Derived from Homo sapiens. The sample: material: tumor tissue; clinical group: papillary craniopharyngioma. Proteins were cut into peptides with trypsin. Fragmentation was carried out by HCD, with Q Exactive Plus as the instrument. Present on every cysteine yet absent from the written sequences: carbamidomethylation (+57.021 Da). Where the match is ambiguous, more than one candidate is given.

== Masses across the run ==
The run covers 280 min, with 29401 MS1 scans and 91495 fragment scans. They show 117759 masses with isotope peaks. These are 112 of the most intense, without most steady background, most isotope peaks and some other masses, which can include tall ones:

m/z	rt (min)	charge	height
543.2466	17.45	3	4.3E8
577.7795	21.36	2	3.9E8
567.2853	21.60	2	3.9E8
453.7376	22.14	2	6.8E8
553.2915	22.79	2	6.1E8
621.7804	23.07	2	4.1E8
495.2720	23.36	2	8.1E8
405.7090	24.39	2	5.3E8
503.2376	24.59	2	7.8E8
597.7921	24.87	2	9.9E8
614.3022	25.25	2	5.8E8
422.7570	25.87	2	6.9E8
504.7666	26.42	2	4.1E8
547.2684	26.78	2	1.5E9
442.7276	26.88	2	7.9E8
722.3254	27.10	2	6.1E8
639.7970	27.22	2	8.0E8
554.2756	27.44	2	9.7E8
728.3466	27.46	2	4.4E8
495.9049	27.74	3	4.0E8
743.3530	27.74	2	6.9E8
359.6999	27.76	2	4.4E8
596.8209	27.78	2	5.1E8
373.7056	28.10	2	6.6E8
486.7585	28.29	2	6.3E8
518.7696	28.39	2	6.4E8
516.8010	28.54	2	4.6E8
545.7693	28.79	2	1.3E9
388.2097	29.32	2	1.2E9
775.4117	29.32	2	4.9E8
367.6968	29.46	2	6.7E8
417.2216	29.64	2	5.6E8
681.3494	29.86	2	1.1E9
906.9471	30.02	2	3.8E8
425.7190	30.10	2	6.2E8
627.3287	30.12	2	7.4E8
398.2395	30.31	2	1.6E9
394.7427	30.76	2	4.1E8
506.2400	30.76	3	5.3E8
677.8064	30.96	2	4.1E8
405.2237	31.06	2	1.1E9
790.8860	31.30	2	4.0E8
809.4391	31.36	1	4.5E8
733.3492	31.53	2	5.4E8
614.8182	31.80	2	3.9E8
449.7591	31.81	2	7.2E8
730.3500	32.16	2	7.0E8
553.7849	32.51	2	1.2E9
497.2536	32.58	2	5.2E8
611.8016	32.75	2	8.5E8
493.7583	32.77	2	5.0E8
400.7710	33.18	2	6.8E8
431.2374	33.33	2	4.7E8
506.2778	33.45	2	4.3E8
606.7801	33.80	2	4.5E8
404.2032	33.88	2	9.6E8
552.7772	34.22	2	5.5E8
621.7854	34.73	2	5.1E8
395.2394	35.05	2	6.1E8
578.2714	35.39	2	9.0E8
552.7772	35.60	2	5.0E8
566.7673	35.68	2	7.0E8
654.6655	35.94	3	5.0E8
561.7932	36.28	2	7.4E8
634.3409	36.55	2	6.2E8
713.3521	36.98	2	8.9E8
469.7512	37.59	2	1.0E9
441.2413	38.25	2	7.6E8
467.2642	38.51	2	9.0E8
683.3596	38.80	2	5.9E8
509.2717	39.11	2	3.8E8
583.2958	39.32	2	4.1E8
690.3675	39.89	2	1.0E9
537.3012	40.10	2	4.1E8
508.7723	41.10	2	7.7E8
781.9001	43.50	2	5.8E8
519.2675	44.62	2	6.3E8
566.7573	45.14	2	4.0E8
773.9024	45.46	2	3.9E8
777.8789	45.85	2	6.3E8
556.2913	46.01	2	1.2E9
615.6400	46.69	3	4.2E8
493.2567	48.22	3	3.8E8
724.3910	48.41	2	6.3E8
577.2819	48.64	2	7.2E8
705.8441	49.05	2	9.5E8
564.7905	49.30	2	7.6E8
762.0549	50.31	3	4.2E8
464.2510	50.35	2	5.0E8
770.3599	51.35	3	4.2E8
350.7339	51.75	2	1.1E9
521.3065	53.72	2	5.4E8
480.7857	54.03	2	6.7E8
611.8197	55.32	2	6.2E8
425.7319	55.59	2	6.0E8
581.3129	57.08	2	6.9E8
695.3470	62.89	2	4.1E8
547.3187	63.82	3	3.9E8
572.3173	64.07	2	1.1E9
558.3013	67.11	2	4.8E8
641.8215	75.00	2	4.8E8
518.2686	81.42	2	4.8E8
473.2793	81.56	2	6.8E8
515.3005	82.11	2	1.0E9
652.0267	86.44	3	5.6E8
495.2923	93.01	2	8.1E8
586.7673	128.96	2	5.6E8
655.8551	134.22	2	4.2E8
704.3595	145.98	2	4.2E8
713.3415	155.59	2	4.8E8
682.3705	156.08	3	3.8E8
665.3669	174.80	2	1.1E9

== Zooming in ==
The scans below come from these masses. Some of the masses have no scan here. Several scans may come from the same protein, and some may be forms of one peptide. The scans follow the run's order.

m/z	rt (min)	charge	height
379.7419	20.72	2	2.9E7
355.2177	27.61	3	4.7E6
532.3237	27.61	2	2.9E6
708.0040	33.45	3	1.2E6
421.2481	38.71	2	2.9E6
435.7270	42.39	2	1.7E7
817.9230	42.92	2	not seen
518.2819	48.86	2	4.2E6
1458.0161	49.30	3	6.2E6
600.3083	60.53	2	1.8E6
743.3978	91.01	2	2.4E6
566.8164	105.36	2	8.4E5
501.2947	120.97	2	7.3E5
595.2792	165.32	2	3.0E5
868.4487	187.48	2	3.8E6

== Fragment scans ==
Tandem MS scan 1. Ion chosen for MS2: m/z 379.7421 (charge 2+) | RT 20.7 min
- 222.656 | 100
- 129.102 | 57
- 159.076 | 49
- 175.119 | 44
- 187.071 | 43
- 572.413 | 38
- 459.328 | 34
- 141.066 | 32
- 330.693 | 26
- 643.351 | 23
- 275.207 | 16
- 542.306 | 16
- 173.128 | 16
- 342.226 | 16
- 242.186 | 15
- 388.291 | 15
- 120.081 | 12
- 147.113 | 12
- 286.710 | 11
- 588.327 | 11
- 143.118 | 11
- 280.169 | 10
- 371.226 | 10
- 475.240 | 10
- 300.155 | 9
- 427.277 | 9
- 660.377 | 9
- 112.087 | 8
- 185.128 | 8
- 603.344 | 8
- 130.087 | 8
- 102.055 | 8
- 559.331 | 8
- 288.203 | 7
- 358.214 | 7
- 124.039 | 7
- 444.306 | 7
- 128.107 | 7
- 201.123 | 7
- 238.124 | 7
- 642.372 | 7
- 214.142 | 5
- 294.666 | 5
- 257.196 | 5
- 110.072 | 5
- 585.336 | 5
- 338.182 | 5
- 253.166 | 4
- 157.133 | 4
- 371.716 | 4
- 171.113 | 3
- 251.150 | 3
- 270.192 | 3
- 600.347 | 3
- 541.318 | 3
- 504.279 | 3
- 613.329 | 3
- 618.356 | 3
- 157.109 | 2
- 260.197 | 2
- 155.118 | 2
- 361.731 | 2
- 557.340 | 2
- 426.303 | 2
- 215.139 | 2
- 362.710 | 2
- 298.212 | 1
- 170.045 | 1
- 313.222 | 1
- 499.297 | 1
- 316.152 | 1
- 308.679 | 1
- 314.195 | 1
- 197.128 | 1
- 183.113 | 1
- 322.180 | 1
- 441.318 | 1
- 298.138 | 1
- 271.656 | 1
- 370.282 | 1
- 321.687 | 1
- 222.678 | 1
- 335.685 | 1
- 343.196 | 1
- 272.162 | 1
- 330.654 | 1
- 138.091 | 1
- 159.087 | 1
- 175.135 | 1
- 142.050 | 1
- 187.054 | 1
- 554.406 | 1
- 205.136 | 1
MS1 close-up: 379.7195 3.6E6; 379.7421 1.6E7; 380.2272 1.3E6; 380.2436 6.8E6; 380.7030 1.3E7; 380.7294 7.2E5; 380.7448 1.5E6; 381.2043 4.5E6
Ion assignments:
| m/z | ion |
|---|---|
| 147.113 | y1+ |
| 260.197 | y2+ |
| 459.328 | y4+ |
| 572.413 | y5+ |
| 286.710 | y5++ |
| 187.071 | b2+ |
| 300.155 | b3+ |
| 129.102 | y1-H2O+ |
| 130.087 | y1-NH3+ |
| 242.186 | y2-H2O+ |
| 313.222 | y3-H2O+ |
| 441.318 | y4-H2O+ |
| 342.226 | y6-H2O++ |
| 159.076 | a2+ |
| 272.162 | a3+ |
| 371.226 | precursor-NH3++ |
| 102.055 | immonium E |
Likeliest peptide: GELKALK
Certainty: 0.65
Not ruled out: GELAKLK, probability 0.10
Protein: NFIL3 like protein (NFILZ, A0A5F9ZHS7), if the peptide is right

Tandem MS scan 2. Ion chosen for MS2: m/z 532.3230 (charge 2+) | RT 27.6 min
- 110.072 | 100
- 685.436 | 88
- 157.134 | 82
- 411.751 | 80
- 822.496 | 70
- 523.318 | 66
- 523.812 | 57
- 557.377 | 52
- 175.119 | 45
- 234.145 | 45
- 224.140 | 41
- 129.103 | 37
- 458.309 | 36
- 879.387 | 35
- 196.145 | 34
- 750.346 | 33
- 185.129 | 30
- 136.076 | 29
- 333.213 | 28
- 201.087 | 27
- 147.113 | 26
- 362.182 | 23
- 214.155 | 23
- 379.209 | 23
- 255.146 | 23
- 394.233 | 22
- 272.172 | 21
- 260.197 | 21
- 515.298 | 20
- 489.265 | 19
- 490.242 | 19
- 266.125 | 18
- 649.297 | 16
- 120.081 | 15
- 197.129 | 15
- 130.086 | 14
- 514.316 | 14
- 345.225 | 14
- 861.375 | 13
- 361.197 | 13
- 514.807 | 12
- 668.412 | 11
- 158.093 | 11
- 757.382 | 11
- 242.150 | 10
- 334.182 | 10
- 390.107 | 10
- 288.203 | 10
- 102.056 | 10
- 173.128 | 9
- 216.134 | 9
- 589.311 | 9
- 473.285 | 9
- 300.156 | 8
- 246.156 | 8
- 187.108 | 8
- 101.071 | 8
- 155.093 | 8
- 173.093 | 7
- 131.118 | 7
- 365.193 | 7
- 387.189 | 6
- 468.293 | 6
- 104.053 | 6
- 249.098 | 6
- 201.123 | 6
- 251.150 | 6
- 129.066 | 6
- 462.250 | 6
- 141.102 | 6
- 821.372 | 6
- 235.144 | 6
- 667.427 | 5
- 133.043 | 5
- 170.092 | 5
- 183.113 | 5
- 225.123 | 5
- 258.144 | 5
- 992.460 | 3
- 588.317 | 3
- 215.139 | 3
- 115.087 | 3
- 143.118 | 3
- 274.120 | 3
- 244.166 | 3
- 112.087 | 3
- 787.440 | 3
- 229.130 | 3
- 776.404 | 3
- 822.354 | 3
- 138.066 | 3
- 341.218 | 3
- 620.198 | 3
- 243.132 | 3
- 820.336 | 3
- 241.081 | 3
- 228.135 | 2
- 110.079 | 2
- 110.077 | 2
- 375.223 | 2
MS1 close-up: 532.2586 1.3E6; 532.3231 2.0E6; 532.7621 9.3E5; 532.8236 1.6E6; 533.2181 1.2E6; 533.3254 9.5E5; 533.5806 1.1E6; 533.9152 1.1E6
Ion assignments:
| m/z | ion |
|---|---|
| 175.119 | y1+ |
| 246.156 | y2+ |
| 345.225 | y3+ |
| 458.309 | y4+ |
| 557.377 | y5+ |
| 685.436 | y6+ |
| 822.496 | y7+ |
| 411.751 | y7++ |
| 468.293 | y8++ |
| 242.150 | b2+ |
| 379.209 | b3+ |
| 158.093 | y1-NH3+ |
| 229.130 | y2-NH3+ |
| 668.412 | y6-NH3+ |
| 224.140 | b2-H2O+ |
| 225.123 | b2-NH3+ |
| 361.197 | b3-H2O+ |
| 362.182 | b3-NH3+ |
| 490.242 | b4-NH3+ |
| 589.311 | b5-NH3+ |
| 101.071 | a1+ |
| 214.155 | a2+ |
| 523.318 | precursor-H2O++ |
| 523.812 | precursor-NH3++ |
| 228.135 | internal-QV |
| 251.150 | internal-LH |
| 266.125 | internal-HQ |
| 341.218 | internal-QVI |
| 365.193 | internal-HQV |
| 110.072 | immonium H |
| 112.087 | immonium R-NH3 |
Likeliest peptide: QLHQVIVAR
Certainty: 0.99
Not ruled out: none close
Protein: Calpain-2 catalytic subunit (CAPN2, P17655)

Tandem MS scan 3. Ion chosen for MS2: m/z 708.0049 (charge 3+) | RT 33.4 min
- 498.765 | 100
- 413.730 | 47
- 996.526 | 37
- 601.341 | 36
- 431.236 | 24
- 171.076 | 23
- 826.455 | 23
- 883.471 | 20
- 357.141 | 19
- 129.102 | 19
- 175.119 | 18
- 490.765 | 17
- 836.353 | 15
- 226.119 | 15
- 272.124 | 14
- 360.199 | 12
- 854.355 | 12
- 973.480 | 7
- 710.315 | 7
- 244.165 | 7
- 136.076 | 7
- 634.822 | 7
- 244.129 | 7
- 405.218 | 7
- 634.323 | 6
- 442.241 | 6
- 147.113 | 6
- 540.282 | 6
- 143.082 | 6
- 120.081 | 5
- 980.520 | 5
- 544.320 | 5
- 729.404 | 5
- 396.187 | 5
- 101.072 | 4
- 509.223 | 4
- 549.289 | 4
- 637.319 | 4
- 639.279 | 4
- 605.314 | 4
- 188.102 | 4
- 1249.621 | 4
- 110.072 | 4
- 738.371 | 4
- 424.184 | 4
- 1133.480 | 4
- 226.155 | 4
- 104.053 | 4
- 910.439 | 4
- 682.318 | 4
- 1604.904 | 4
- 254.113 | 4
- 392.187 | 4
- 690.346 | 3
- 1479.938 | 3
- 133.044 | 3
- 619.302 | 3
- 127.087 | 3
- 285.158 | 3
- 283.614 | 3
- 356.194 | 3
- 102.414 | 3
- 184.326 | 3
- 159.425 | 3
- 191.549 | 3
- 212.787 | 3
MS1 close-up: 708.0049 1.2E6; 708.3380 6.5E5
Ion assignments: none made
Likeliest peptide: unassigned

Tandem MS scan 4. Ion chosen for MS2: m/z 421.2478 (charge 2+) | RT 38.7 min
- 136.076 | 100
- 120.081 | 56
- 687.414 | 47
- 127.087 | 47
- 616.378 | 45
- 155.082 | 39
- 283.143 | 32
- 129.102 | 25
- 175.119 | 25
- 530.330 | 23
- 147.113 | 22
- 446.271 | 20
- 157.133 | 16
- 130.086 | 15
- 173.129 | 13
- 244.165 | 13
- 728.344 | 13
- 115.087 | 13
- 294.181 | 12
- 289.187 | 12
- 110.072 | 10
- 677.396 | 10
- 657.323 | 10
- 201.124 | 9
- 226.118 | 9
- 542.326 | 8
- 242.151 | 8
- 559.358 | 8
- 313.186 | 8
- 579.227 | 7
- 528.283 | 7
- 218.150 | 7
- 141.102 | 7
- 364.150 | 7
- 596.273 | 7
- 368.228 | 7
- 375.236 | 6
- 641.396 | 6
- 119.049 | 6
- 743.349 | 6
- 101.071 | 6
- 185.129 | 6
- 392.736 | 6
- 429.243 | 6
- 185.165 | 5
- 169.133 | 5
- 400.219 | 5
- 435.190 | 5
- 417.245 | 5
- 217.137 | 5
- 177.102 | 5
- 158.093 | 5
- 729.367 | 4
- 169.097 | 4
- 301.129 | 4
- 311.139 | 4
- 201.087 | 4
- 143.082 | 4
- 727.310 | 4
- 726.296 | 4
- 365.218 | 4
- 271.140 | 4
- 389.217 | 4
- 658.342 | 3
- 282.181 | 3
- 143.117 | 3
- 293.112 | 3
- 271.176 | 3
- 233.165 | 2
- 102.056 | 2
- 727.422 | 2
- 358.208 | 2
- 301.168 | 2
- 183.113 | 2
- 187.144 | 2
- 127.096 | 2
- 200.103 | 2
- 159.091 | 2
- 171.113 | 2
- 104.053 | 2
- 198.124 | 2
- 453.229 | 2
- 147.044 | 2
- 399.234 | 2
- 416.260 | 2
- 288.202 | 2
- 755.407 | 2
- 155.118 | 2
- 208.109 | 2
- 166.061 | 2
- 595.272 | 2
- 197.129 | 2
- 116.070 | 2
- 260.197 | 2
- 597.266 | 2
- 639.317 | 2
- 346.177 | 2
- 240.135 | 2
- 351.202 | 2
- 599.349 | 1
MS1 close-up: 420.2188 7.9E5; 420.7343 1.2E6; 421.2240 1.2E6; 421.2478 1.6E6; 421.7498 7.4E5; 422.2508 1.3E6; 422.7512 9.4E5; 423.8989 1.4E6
Ion assignments:
| m/z | ion |
|---|---|
| 175.119 | y1+ |
| 288.202 | y2+ |
| 375.236 | y3+ |
| 446.271 | y4+ |
| 559.358 | y5+ |
| 616.378 | y6+ |
| 687.414 | y7+ |
| 392.736 | y8++ |
| 155.082 | b2+ |
| 226.118 | b3+ |
| 283.143 | b4+ |
| 158.093 | y1-NH3+ |
| 271.176 | y2-NH3+ |
| 358.208 | y3-NH3+ |
| 429.243 | y4-NH3+ |
| 542.326 | y5-NH3+ |
| 599.349 | y6-NH3+ |
| 208.109 | b3-H2O+ |
| 127.087 | a2+ |
| 198.124 | a3+ |
| 242.151 | internal-AGL |
| 313.186 | internal-AGLA |
Likeliest peptide: GPAGLASLR
Certainty: 0.99
Not ruled out: none close
Protein: Dual oxidase 1 (DUOX1, Q9NRD9)

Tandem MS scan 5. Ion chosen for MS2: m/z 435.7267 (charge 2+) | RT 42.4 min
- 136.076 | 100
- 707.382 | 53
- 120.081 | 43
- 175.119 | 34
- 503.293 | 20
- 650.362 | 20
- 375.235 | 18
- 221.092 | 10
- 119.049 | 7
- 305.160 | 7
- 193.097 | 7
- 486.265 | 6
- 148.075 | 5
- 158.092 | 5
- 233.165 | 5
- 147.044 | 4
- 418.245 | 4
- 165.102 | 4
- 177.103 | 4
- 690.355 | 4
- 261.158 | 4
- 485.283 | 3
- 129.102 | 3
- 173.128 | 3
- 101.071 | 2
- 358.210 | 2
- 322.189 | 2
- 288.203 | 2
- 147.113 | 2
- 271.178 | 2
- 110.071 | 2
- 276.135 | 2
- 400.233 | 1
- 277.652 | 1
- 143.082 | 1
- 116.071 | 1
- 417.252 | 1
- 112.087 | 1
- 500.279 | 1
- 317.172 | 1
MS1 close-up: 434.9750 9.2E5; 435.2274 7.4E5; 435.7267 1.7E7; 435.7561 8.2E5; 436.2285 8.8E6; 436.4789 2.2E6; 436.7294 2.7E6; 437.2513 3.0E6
Ion assignments:
| m/z | ion |
|---|---|
| 175.119 | y1+ |
| 288.203 | y2+ |
| 375.235 | y3+ |
| 503.293 | y4+ |
| 650.362 | y5+ |
| 707.382 | y6+ |
| 221.092 | b2+ |
| 158.092 | y1-NH3+ |
| 271.178 | y2-NH3+ |
| 358.210 | y3-NH3+ |
| 485.283 | y4-H2O+ |
| 486.265 | y4-NH3+ |
| 317.172 | y5-NH3++ |
| 690.355 | y6-NH3+ |
| 193.097 | a2+ |
| 276.135 | internal-FQ |
| 101.071 | immonium Q |
| 112.087 | immonium R-NH3 |
| 120.081 | immonium F |
| 136.076 | immonium Y |
Likeliest peptide: YGFQSLR
Certainty: 0.99
Not ruled out: none close
Protein: Prenylcysteine oxidase 1 (PCYOX1, Q9UHG3)

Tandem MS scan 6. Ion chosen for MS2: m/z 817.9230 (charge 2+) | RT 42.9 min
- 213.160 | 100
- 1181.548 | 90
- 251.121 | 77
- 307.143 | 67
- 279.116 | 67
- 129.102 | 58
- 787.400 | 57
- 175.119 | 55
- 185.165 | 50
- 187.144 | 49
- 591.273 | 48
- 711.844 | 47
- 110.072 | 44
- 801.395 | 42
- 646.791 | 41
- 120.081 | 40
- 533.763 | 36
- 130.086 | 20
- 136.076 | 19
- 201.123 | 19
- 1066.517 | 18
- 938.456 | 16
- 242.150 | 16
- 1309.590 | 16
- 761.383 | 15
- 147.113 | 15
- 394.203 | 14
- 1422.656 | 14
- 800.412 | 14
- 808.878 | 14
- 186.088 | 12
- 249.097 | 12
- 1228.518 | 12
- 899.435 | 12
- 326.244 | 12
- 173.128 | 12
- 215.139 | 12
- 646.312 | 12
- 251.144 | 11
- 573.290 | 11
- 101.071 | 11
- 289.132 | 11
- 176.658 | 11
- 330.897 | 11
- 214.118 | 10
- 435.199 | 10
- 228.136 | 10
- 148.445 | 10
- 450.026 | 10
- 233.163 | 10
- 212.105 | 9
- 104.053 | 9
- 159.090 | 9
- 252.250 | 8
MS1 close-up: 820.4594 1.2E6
Ion assignments:
| m/z | ion |
|---|---|
| 175.119 | y1+ |
| 573.290 | y4+ |
| 801.395 | y6+ |
| 938.456 | y7+ |
| 1066.517 | y9+ |
| 533.763 | y9++ |
| 1181.548 | y10+ |
| 591.273 | y10++ |
| 1309.590 | y11+ |
| 711.844 | y12++ |
| 761.383 | y13++ |
| 213.160 | b2+ |
| 326.244 | b3+ |
| 646.791 | y11-NH3++ |
| 185.165 | a2+ |
| 242.150 | internal-LQ |
| 101.071 | immonium Q |
| 110.072 | immonium H |
| 120.081 | immonium F |
Likeliest peptide: IVLQN[Deamidated]GAHEVFNHR
Certainty: 0.99
Not ruled out: none close
Protein: Quinone oxidoreductase (CRYZ, Q08257)

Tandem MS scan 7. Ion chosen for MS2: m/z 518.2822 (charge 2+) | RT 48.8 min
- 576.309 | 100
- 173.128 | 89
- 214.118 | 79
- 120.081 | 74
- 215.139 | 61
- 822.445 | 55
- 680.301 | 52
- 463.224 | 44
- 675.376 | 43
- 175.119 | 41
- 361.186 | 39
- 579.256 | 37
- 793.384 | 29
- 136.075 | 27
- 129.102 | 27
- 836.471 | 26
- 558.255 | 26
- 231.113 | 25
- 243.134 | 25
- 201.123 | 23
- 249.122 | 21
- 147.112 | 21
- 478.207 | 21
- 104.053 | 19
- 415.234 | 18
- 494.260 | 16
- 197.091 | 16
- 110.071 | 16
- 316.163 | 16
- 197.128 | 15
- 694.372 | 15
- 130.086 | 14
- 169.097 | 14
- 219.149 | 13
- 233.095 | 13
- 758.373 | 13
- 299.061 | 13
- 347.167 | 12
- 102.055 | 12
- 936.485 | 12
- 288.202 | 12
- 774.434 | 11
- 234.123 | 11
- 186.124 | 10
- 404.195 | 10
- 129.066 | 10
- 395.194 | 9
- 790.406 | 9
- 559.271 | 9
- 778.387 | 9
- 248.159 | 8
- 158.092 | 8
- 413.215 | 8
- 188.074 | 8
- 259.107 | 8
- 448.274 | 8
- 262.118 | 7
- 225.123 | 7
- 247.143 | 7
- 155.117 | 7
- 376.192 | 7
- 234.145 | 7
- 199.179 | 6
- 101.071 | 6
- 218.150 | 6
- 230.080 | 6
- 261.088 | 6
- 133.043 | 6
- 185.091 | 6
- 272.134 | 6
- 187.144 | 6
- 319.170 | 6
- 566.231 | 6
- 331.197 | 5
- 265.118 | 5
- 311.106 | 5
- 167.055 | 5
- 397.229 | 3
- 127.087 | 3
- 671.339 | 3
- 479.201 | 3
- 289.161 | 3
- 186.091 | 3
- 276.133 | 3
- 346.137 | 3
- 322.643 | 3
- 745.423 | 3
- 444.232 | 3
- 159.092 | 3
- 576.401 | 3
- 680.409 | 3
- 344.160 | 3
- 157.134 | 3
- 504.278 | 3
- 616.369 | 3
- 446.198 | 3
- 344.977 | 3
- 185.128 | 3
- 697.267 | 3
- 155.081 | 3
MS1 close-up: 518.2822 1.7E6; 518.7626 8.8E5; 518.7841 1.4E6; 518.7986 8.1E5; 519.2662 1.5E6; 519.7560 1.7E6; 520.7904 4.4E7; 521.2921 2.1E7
Ion assignments:
| m/z | ion |
|---|---|
| 175.119 | y1+ |
| 289.161 | y2+ |
| 376.192 | y3+ |
| 463.224 | y4+ |
| 576.309 | y5+ |
| 675.376 | y6+ |
| 822.445 | y7+ |
| 936.485 | y8+ |
| 214.118 | b2+ |
| 361.186 | b3+ |
| 158.092 | y1-NH3+ |
| 272.134 | y2-NH3+ |
| 446.198 | y4-NH3+ |
| 197.091 | b2-NH3+ |
| 344.160 | b3-NH3+ |
| 186.124 | a2+ |
| 120.081 | immonium F |
Likeliest peptide: VNFVLSSNR
Certainty: 0.99
Not ruled out: none close
Protein: Dual oxidase 1 (DUOX1, Q9NRD9)

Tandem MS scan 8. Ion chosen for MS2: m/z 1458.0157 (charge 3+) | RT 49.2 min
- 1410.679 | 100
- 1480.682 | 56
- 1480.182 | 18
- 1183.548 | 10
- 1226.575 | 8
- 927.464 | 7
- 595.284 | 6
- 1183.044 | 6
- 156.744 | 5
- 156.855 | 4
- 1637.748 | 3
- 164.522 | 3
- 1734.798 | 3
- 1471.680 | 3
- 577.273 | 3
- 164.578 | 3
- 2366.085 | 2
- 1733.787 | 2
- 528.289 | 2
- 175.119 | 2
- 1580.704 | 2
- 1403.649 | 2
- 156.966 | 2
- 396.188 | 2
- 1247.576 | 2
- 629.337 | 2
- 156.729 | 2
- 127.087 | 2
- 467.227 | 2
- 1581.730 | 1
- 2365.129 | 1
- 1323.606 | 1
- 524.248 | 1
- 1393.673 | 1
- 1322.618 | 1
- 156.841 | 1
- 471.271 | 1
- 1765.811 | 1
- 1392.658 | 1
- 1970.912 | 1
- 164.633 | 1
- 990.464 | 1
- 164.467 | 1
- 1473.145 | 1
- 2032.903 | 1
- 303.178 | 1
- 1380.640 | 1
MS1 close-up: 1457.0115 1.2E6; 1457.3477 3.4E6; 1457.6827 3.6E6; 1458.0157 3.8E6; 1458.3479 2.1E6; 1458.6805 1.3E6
Ion assignments:
| m/z | ion |
|---|---|
| 175.119 | y1+ |
| 2365.129 | y22+ |
| 1183.044 | y22++ |
| 1480.682 | b13+ |
| 2032.903 | b38-H2O++ |
| 396.188 | internal-PSNP |
| 1183.548 | y22++ isotope |
Likeliest peptide: WDPETGRSPSNPRDPANQVTGWLDGSAIYGSSHSWSDALR with an M+2 precursor
Certainty: 0.45
Not ruled out: none close
Protein: Dual oxidase 1 (DUOX1, Q9NRD9), if the peptide is right

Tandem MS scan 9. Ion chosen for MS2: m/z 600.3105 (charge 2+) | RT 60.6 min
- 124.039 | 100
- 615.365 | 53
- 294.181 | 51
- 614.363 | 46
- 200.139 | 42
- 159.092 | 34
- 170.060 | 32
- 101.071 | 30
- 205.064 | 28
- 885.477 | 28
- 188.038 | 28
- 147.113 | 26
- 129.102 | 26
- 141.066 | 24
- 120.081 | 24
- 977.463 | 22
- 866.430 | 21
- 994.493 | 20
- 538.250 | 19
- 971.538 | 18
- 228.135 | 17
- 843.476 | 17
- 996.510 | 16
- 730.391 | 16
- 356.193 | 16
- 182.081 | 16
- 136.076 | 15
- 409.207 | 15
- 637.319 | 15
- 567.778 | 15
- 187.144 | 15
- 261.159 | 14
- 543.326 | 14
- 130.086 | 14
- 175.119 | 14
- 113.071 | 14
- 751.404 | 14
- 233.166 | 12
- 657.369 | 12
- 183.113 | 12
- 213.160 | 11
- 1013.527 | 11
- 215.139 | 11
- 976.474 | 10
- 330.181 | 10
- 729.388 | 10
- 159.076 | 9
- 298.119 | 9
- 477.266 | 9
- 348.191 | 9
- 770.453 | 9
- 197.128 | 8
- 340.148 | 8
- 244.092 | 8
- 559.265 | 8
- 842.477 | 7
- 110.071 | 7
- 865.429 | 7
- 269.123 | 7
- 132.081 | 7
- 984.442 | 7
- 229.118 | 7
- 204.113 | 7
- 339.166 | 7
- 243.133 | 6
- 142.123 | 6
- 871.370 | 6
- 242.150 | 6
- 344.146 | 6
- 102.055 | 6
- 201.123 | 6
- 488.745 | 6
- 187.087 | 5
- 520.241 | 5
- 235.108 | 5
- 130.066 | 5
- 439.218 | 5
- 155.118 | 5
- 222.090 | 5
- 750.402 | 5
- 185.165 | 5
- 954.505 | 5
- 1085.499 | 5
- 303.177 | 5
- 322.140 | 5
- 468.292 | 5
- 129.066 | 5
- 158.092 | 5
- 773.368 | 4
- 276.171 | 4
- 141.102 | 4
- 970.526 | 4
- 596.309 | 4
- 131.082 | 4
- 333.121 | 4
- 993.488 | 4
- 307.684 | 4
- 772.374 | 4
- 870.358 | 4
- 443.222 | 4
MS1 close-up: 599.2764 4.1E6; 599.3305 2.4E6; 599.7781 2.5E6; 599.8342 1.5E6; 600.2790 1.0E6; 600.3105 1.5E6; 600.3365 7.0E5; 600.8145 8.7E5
Ion assignments:
| m/z | ion |
|---|---|
| 175.119 | y1+ |
| 543.326 | y5+ |
| 657.369 | y6+ |
| 770.453 | y7+ |
| 885.477 | y8+ |
| 1013.527 | y9+ |
| 158.092 | y1-NH3+ |
| 996.510 | y9-NH3+ |
| 298.119 | b2-NH3+ |
| 101.071 | immonium Q |
| 159.092 | immonium W |
Likeliest peptide: WQDINPALSR
Certainty: 0.90
Not ruled out: none close
Protein: Dual oxidase 1 (DUOX1, Q9NRD9)
Another precursor seems to contribute: GM[Oxidation]QDLVEDFK (2+, m/z 599.28): y1+ 147.113, b2+ 205.064, y2+ 294.181, b3+ 333.121, y3+ 409.207, y4+ 538.250, y5+ 637.319, y6+ 750.402, y7+ 865.429, y8+ 993.488

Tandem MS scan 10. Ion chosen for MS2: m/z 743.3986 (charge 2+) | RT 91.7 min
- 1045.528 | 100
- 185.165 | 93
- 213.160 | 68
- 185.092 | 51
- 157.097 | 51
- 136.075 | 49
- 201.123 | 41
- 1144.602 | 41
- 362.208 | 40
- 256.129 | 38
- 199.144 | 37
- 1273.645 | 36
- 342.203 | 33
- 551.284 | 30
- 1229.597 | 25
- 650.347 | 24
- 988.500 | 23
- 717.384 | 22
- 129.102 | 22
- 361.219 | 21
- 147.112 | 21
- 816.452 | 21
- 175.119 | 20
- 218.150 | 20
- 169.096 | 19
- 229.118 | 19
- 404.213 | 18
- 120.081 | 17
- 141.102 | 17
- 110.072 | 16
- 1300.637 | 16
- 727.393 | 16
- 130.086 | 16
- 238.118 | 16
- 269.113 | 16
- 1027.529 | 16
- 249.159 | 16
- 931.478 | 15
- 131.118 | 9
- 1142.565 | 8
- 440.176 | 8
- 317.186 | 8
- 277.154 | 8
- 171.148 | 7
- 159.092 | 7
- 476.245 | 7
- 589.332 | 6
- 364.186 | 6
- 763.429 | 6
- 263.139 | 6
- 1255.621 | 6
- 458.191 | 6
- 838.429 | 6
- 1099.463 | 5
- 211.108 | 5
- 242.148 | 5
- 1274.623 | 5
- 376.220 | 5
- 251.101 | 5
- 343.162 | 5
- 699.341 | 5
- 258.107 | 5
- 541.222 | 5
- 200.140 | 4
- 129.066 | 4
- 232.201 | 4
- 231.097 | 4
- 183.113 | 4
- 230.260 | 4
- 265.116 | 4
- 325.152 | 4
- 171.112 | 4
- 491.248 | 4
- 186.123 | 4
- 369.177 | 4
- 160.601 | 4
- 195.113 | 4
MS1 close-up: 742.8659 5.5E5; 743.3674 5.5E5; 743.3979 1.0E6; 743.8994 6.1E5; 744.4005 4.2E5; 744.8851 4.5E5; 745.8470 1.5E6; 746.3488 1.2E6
Ion assignments:
| m/z | ion |
|---|---|
| 175.119 | y1+ |
| 361.219 | y3+ |
| 476.245 | y4+ |
| 589.332 | y5+ |
| 717.384 | y6+ |
| 816.452 | y7+ |
| 931.478 | y8+ |
| 988.500 | y9+ |
| 1045.528 | y10+ |
| 1144.602 | y11+ |
| 1273.645 | y12+ |
| 213.160 | b2+ |
| 342.203 | b3+ |
| 1027.529 | y10-H2O+ |
| 1255.621 | y12-H2O+ |
| 185.165 | a2+ |
| 343.162 | internal-DVQ |
Likeliest peptide: LVEVGGDVQLDSVR
Certainty: 0.99
Not ruled out: none close
Protein: Galectin-7 (LGALS7, P47929)

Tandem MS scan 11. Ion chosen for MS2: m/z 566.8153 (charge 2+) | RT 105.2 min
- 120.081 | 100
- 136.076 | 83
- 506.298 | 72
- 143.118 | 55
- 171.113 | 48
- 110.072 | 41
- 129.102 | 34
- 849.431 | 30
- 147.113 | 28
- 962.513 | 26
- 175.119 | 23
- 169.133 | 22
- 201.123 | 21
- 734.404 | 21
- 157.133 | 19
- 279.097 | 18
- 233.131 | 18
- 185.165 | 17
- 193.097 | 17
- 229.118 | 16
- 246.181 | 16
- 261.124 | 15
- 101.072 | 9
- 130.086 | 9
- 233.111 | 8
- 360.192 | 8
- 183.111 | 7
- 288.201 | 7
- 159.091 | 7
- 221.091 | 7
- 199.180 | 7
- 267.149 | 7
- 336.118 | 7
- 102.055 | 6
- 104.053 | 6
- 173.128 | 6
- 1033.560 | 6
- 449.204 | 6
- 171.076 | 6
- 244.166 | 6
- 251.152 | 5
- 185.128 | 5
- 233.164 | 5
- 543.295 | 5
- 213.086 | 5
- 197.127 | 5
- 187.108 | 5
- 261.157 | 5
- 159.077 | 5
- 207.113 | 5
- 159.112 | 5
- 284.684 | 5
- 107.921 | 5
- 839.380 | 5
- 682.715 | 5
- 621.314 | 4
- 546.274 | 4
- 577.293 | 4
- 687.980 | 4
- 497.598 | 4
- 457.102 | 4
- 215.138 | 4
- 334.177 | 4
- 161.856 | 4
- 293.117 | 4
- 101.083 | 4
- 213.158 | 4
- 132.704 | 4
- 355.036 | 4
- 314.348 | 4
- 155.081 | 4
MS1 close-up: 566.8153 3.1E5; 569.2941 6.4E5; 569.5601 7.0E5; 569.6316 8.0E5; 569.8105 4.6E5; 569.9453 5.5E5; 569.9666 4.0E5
Ion assignments:
| m/z | ion |
|---|---|
| 147.113 | y1+ |
| 246.181 | y2+ |
| 506.298 | y4+ |
| 621.314 | y5+ |
| 734.404 | y6+ |
| 849.431 | y7+ |
| 962.513 | y8+ |
| 1033.560 | y9+ |
| 171.113 | b2+ |
| 129.102 | y1-H2O+ |
| 130.086 | y1-NH3+ |
| 143.118 | a2+ |
| 360.192 | internal-PYV |
| 136.076 | immonium Y |
Likeliest peptide: VALDLDPYVK
Certainty: 0.99
Not ruled out: none close
Protein: SNARE-associated protein Snapin (SNAPIN, O95295)

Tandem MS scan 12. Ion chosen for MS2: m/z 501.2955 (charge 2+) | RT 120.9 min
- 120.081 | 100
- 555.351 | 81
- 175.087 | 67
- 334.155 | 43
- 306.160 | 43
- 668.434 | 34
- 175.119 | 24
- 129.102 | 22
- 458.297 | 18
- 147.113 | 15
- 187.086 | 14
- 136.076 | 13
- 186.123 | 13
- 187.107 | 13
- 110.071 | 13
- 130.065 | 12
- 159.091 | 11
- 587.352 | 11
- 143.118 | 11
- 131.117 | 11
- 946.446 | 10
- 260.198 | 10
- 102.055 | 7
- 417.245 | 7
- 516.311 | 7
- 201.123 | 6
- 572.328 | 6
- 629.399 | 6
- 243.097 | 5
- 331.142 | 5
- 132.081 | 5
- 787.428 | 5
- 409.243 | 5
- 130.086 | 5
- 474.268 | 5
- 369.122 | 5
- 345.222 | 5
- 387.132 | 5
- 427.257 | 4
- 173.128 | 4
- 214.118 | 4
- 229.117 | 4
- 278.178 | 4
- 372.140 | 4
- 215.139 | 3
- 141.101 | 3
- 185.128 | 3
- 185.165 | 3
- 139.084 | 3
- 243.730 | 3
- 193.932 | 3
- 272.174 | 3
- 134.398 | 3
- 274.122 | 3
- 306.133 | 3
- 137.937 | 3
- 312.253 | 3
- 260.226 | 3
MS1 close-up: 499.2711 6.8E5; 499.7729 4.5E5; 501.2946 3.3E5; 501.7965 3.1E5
Ion assignments:
| m/z | ion |
|---|---|
| 147.113 | y1+ |
| 260.198 | y2+ |
| 458.297 | y4+ |
| 555.351 | y5+ |
| 278.178 | y5++ |
| 668.434 | y6+ |
| 334.155 | b2+ |
| 129.102 | y1-H2O+ |
| 130.086 | y1-NH3+ |
| 306.160 | a2+ |
| 215.139 | internal-TI |
| 409.243 | internal-LPPT |
| 120.081 | immonium F |
| 159.091 | immonium W |
Likeliest peptide: FWLPPTIK
Certainty: 0.99
Not ruled out: none close
Protein: Ceramide synthase 3 (CERS3, Q8IU89)

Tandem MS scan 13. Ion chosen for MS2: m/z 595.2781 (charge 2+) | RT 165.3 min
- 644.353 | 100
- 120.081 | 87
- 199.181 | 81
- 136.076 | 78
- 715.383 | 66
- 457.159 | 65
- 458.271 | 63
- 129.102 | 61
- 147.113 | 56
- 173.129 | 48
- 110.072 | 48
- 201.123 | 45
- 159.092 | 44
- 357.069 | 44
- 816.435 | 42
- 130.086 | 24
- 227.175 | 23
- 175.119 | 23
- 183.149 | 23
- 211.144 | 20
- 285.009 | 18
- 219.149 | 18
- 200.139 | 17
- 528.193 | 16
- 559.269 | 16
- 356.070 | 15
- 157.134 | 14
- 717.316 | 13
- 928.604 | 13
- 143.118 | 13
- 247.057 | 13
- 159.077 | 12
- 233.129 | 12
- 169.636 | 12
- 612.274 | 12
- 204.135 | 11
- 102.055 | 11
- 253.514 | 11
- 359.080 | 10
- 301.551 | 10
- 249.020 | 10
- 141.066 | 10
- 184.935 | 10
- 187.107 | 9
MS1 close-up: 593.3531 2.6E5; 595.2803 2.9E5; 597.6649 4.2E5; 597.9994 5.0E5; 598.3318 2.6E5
Ion assignments: none made
Likeliest peptide: no peptide assigned

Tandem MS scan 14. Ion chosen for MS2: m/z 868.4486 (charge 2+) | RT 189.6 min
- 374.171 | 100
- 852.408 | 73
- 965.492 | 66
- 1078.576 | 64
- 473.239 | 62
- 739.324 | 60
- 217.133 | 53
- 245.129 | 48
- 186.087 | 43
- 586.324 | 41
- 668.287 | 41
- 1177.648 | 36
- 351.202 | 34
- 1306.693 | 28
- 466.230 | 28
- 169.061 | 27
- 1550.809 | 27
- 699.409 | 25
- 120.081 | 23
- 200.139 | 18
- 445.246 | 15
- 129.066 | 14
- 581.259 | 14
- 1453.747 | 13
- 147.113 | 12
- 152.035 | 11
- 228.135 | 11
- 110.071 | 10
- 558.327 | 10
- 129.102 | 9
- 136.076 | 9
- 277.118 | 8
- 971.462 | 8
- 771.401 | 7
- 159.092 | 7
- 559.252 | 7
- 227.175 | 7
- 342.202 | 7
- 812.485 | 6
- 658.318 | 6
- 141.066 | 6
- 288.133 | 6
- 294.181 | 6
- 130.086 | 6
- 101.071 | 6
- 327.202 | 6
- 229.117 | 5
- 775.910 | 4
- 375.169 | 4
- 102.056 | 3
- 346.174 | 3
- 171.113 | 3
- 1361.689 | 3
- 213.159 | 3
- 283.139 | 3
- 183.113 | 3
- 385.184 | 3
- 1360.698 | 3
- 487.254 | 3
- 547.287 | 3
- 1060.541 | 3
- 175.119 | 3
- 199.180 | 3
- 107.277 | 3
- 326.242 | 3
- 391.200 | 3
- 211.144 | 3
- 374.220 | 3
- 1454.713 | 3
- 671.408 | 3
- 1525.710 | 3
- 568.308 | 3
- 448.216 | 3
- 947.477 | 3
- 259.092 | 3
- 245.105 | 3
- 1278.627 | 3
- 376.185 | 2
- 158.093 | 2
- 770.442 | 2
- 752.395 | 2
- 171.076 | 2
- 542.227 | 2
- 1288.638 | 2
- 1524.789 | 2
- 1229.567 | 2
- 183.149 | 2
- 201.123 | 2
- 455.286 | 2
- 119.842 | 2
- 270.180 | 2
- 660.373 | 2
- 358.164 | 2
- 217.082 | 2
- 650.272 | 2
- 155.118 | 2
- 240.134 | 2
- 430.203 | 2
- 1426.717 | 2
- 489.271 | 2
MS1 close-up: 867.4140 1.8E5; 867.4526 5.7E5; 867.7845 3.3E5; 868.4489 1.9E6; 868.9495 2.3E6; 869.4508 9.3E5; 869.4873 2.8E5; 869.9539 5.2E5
Ion assignments:
| m/z | ion |
|---|---|
| 147.113 | y1+ |
| 294.181 | y2+ |
| 351.202 | y3+ |
| 466.230 | y4+ |
| 581.259 | y5+ |
| 668.287 | y6+ |
| 739.324 | y7+ |
| 852.408 | y8+ |
| 965.492 | y9+ |
| 1078.576 | y10+ |
| 1177.648 | y11+ |
| 1306.693 | y12+ |
| 1453.747 | y13+ |
| 1550.809 | y14+ |
| 775.910 | y14++ |
| 186.087 | b2+ |
| 283.139 | b3+ |
| 559.252 | b5+ |
| 658.318 | b6+ |
| 771.401 | b7+ |
| 129.102 | y1-H2O+ |
| 130.086 | y1-NH3+ |
| 448.216 | y4-H2O+ |
| 650.272 | y6-H2O+ |
| 947.477 | y9-H2O+ |
| 169.061 | b2-NH3+ |
| 542.227 | b5-NH3+ |
| 158.093 | a2+ |
| 199.180 | internal-LI-CO |
| 201.123 | internal-EV-CO |
| 213.159 | internal-VL |
| 217.133 | internal-PF-CO |
| 227.175 | internal-LI |
| 229.117 | internal-EV |
| 245.129 | internal-PF |
| 277.118 | internal-FE |
| 326.242 | internal-VLI |
| 342.202 | internal-EVL |
| 374.171 | internal-PFE |
| 376.185 | internal-FEV |
| 455.286 | internal-EVLI |
| 473.239 | internal-PFEV |
| 489.271 | internal-FEVL |
| 586.324 | internal-PFEVL |
| 699.409 | internal-PFEVLI |
| 101.071 | immonium Q |
| 102.056 | immonium E |
| 120.081 | immonium F |
Likeliest peptide: GQPFEVLIIASDDGFK
Certainty: 0.99
Not ruled out: none close
Protein: Galectin-7 (LGALS7, P47929)

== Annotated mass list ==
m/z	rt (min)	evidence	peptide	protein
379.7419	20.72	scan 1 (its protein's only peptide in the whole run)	GELKALK (uncertain)	NFILZ, if the peptide is right (rests on one peptide)
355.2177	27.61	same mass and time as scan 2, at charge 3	QLHQVIVAR	CAPN2
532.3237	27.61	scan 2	QLHQVIVAR	CAPN2
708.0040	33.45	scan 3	unknown	-
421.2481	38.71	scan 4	GPAGLASLR	DUOX1
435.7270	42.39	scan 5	YGFQSLR	PCYOX1
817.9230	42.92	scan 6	IVLQN[Deamidated]GAHEVFNHR	CRYZ
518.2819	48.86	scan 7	VNFVLSSNR	DUOX1
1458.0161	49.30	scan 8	WDPETGRSPSNPRDPANQVTGWLDGSAIYGSSHSWSDALR with an M+2 precursor (only a guess)	DUOX1, if the peptide is right
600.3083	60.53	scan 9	WQDINPALSR	DUOX1
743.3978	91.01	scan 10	LVEVGGDVQLDSVR	LGALS7
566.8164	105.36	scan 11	VALDLDPYVK	SNAPIN
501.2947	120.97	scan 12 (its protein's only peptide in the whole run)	FWLPPTIK	CERS3 (rests on one peptide)
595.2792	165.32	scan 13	unknown	-
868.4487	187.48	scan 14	GQPFEVLIIASDDGFK	LGALS7

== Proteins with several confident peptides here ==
- Scans 4, 7 and 9: 3 peptides of Dual oxidase 1 (DUOX1, Q9NRD9). These scans cover residues 85-93, 450-459 and 689-697 of its 1551 residues. Scan 8 may belong here too.
- Scans 10 and 14: 2 peptides of Galectin-7 (LGALS7, P47929). These scans cover residues 84-99 and 121-134 of its 136 residues.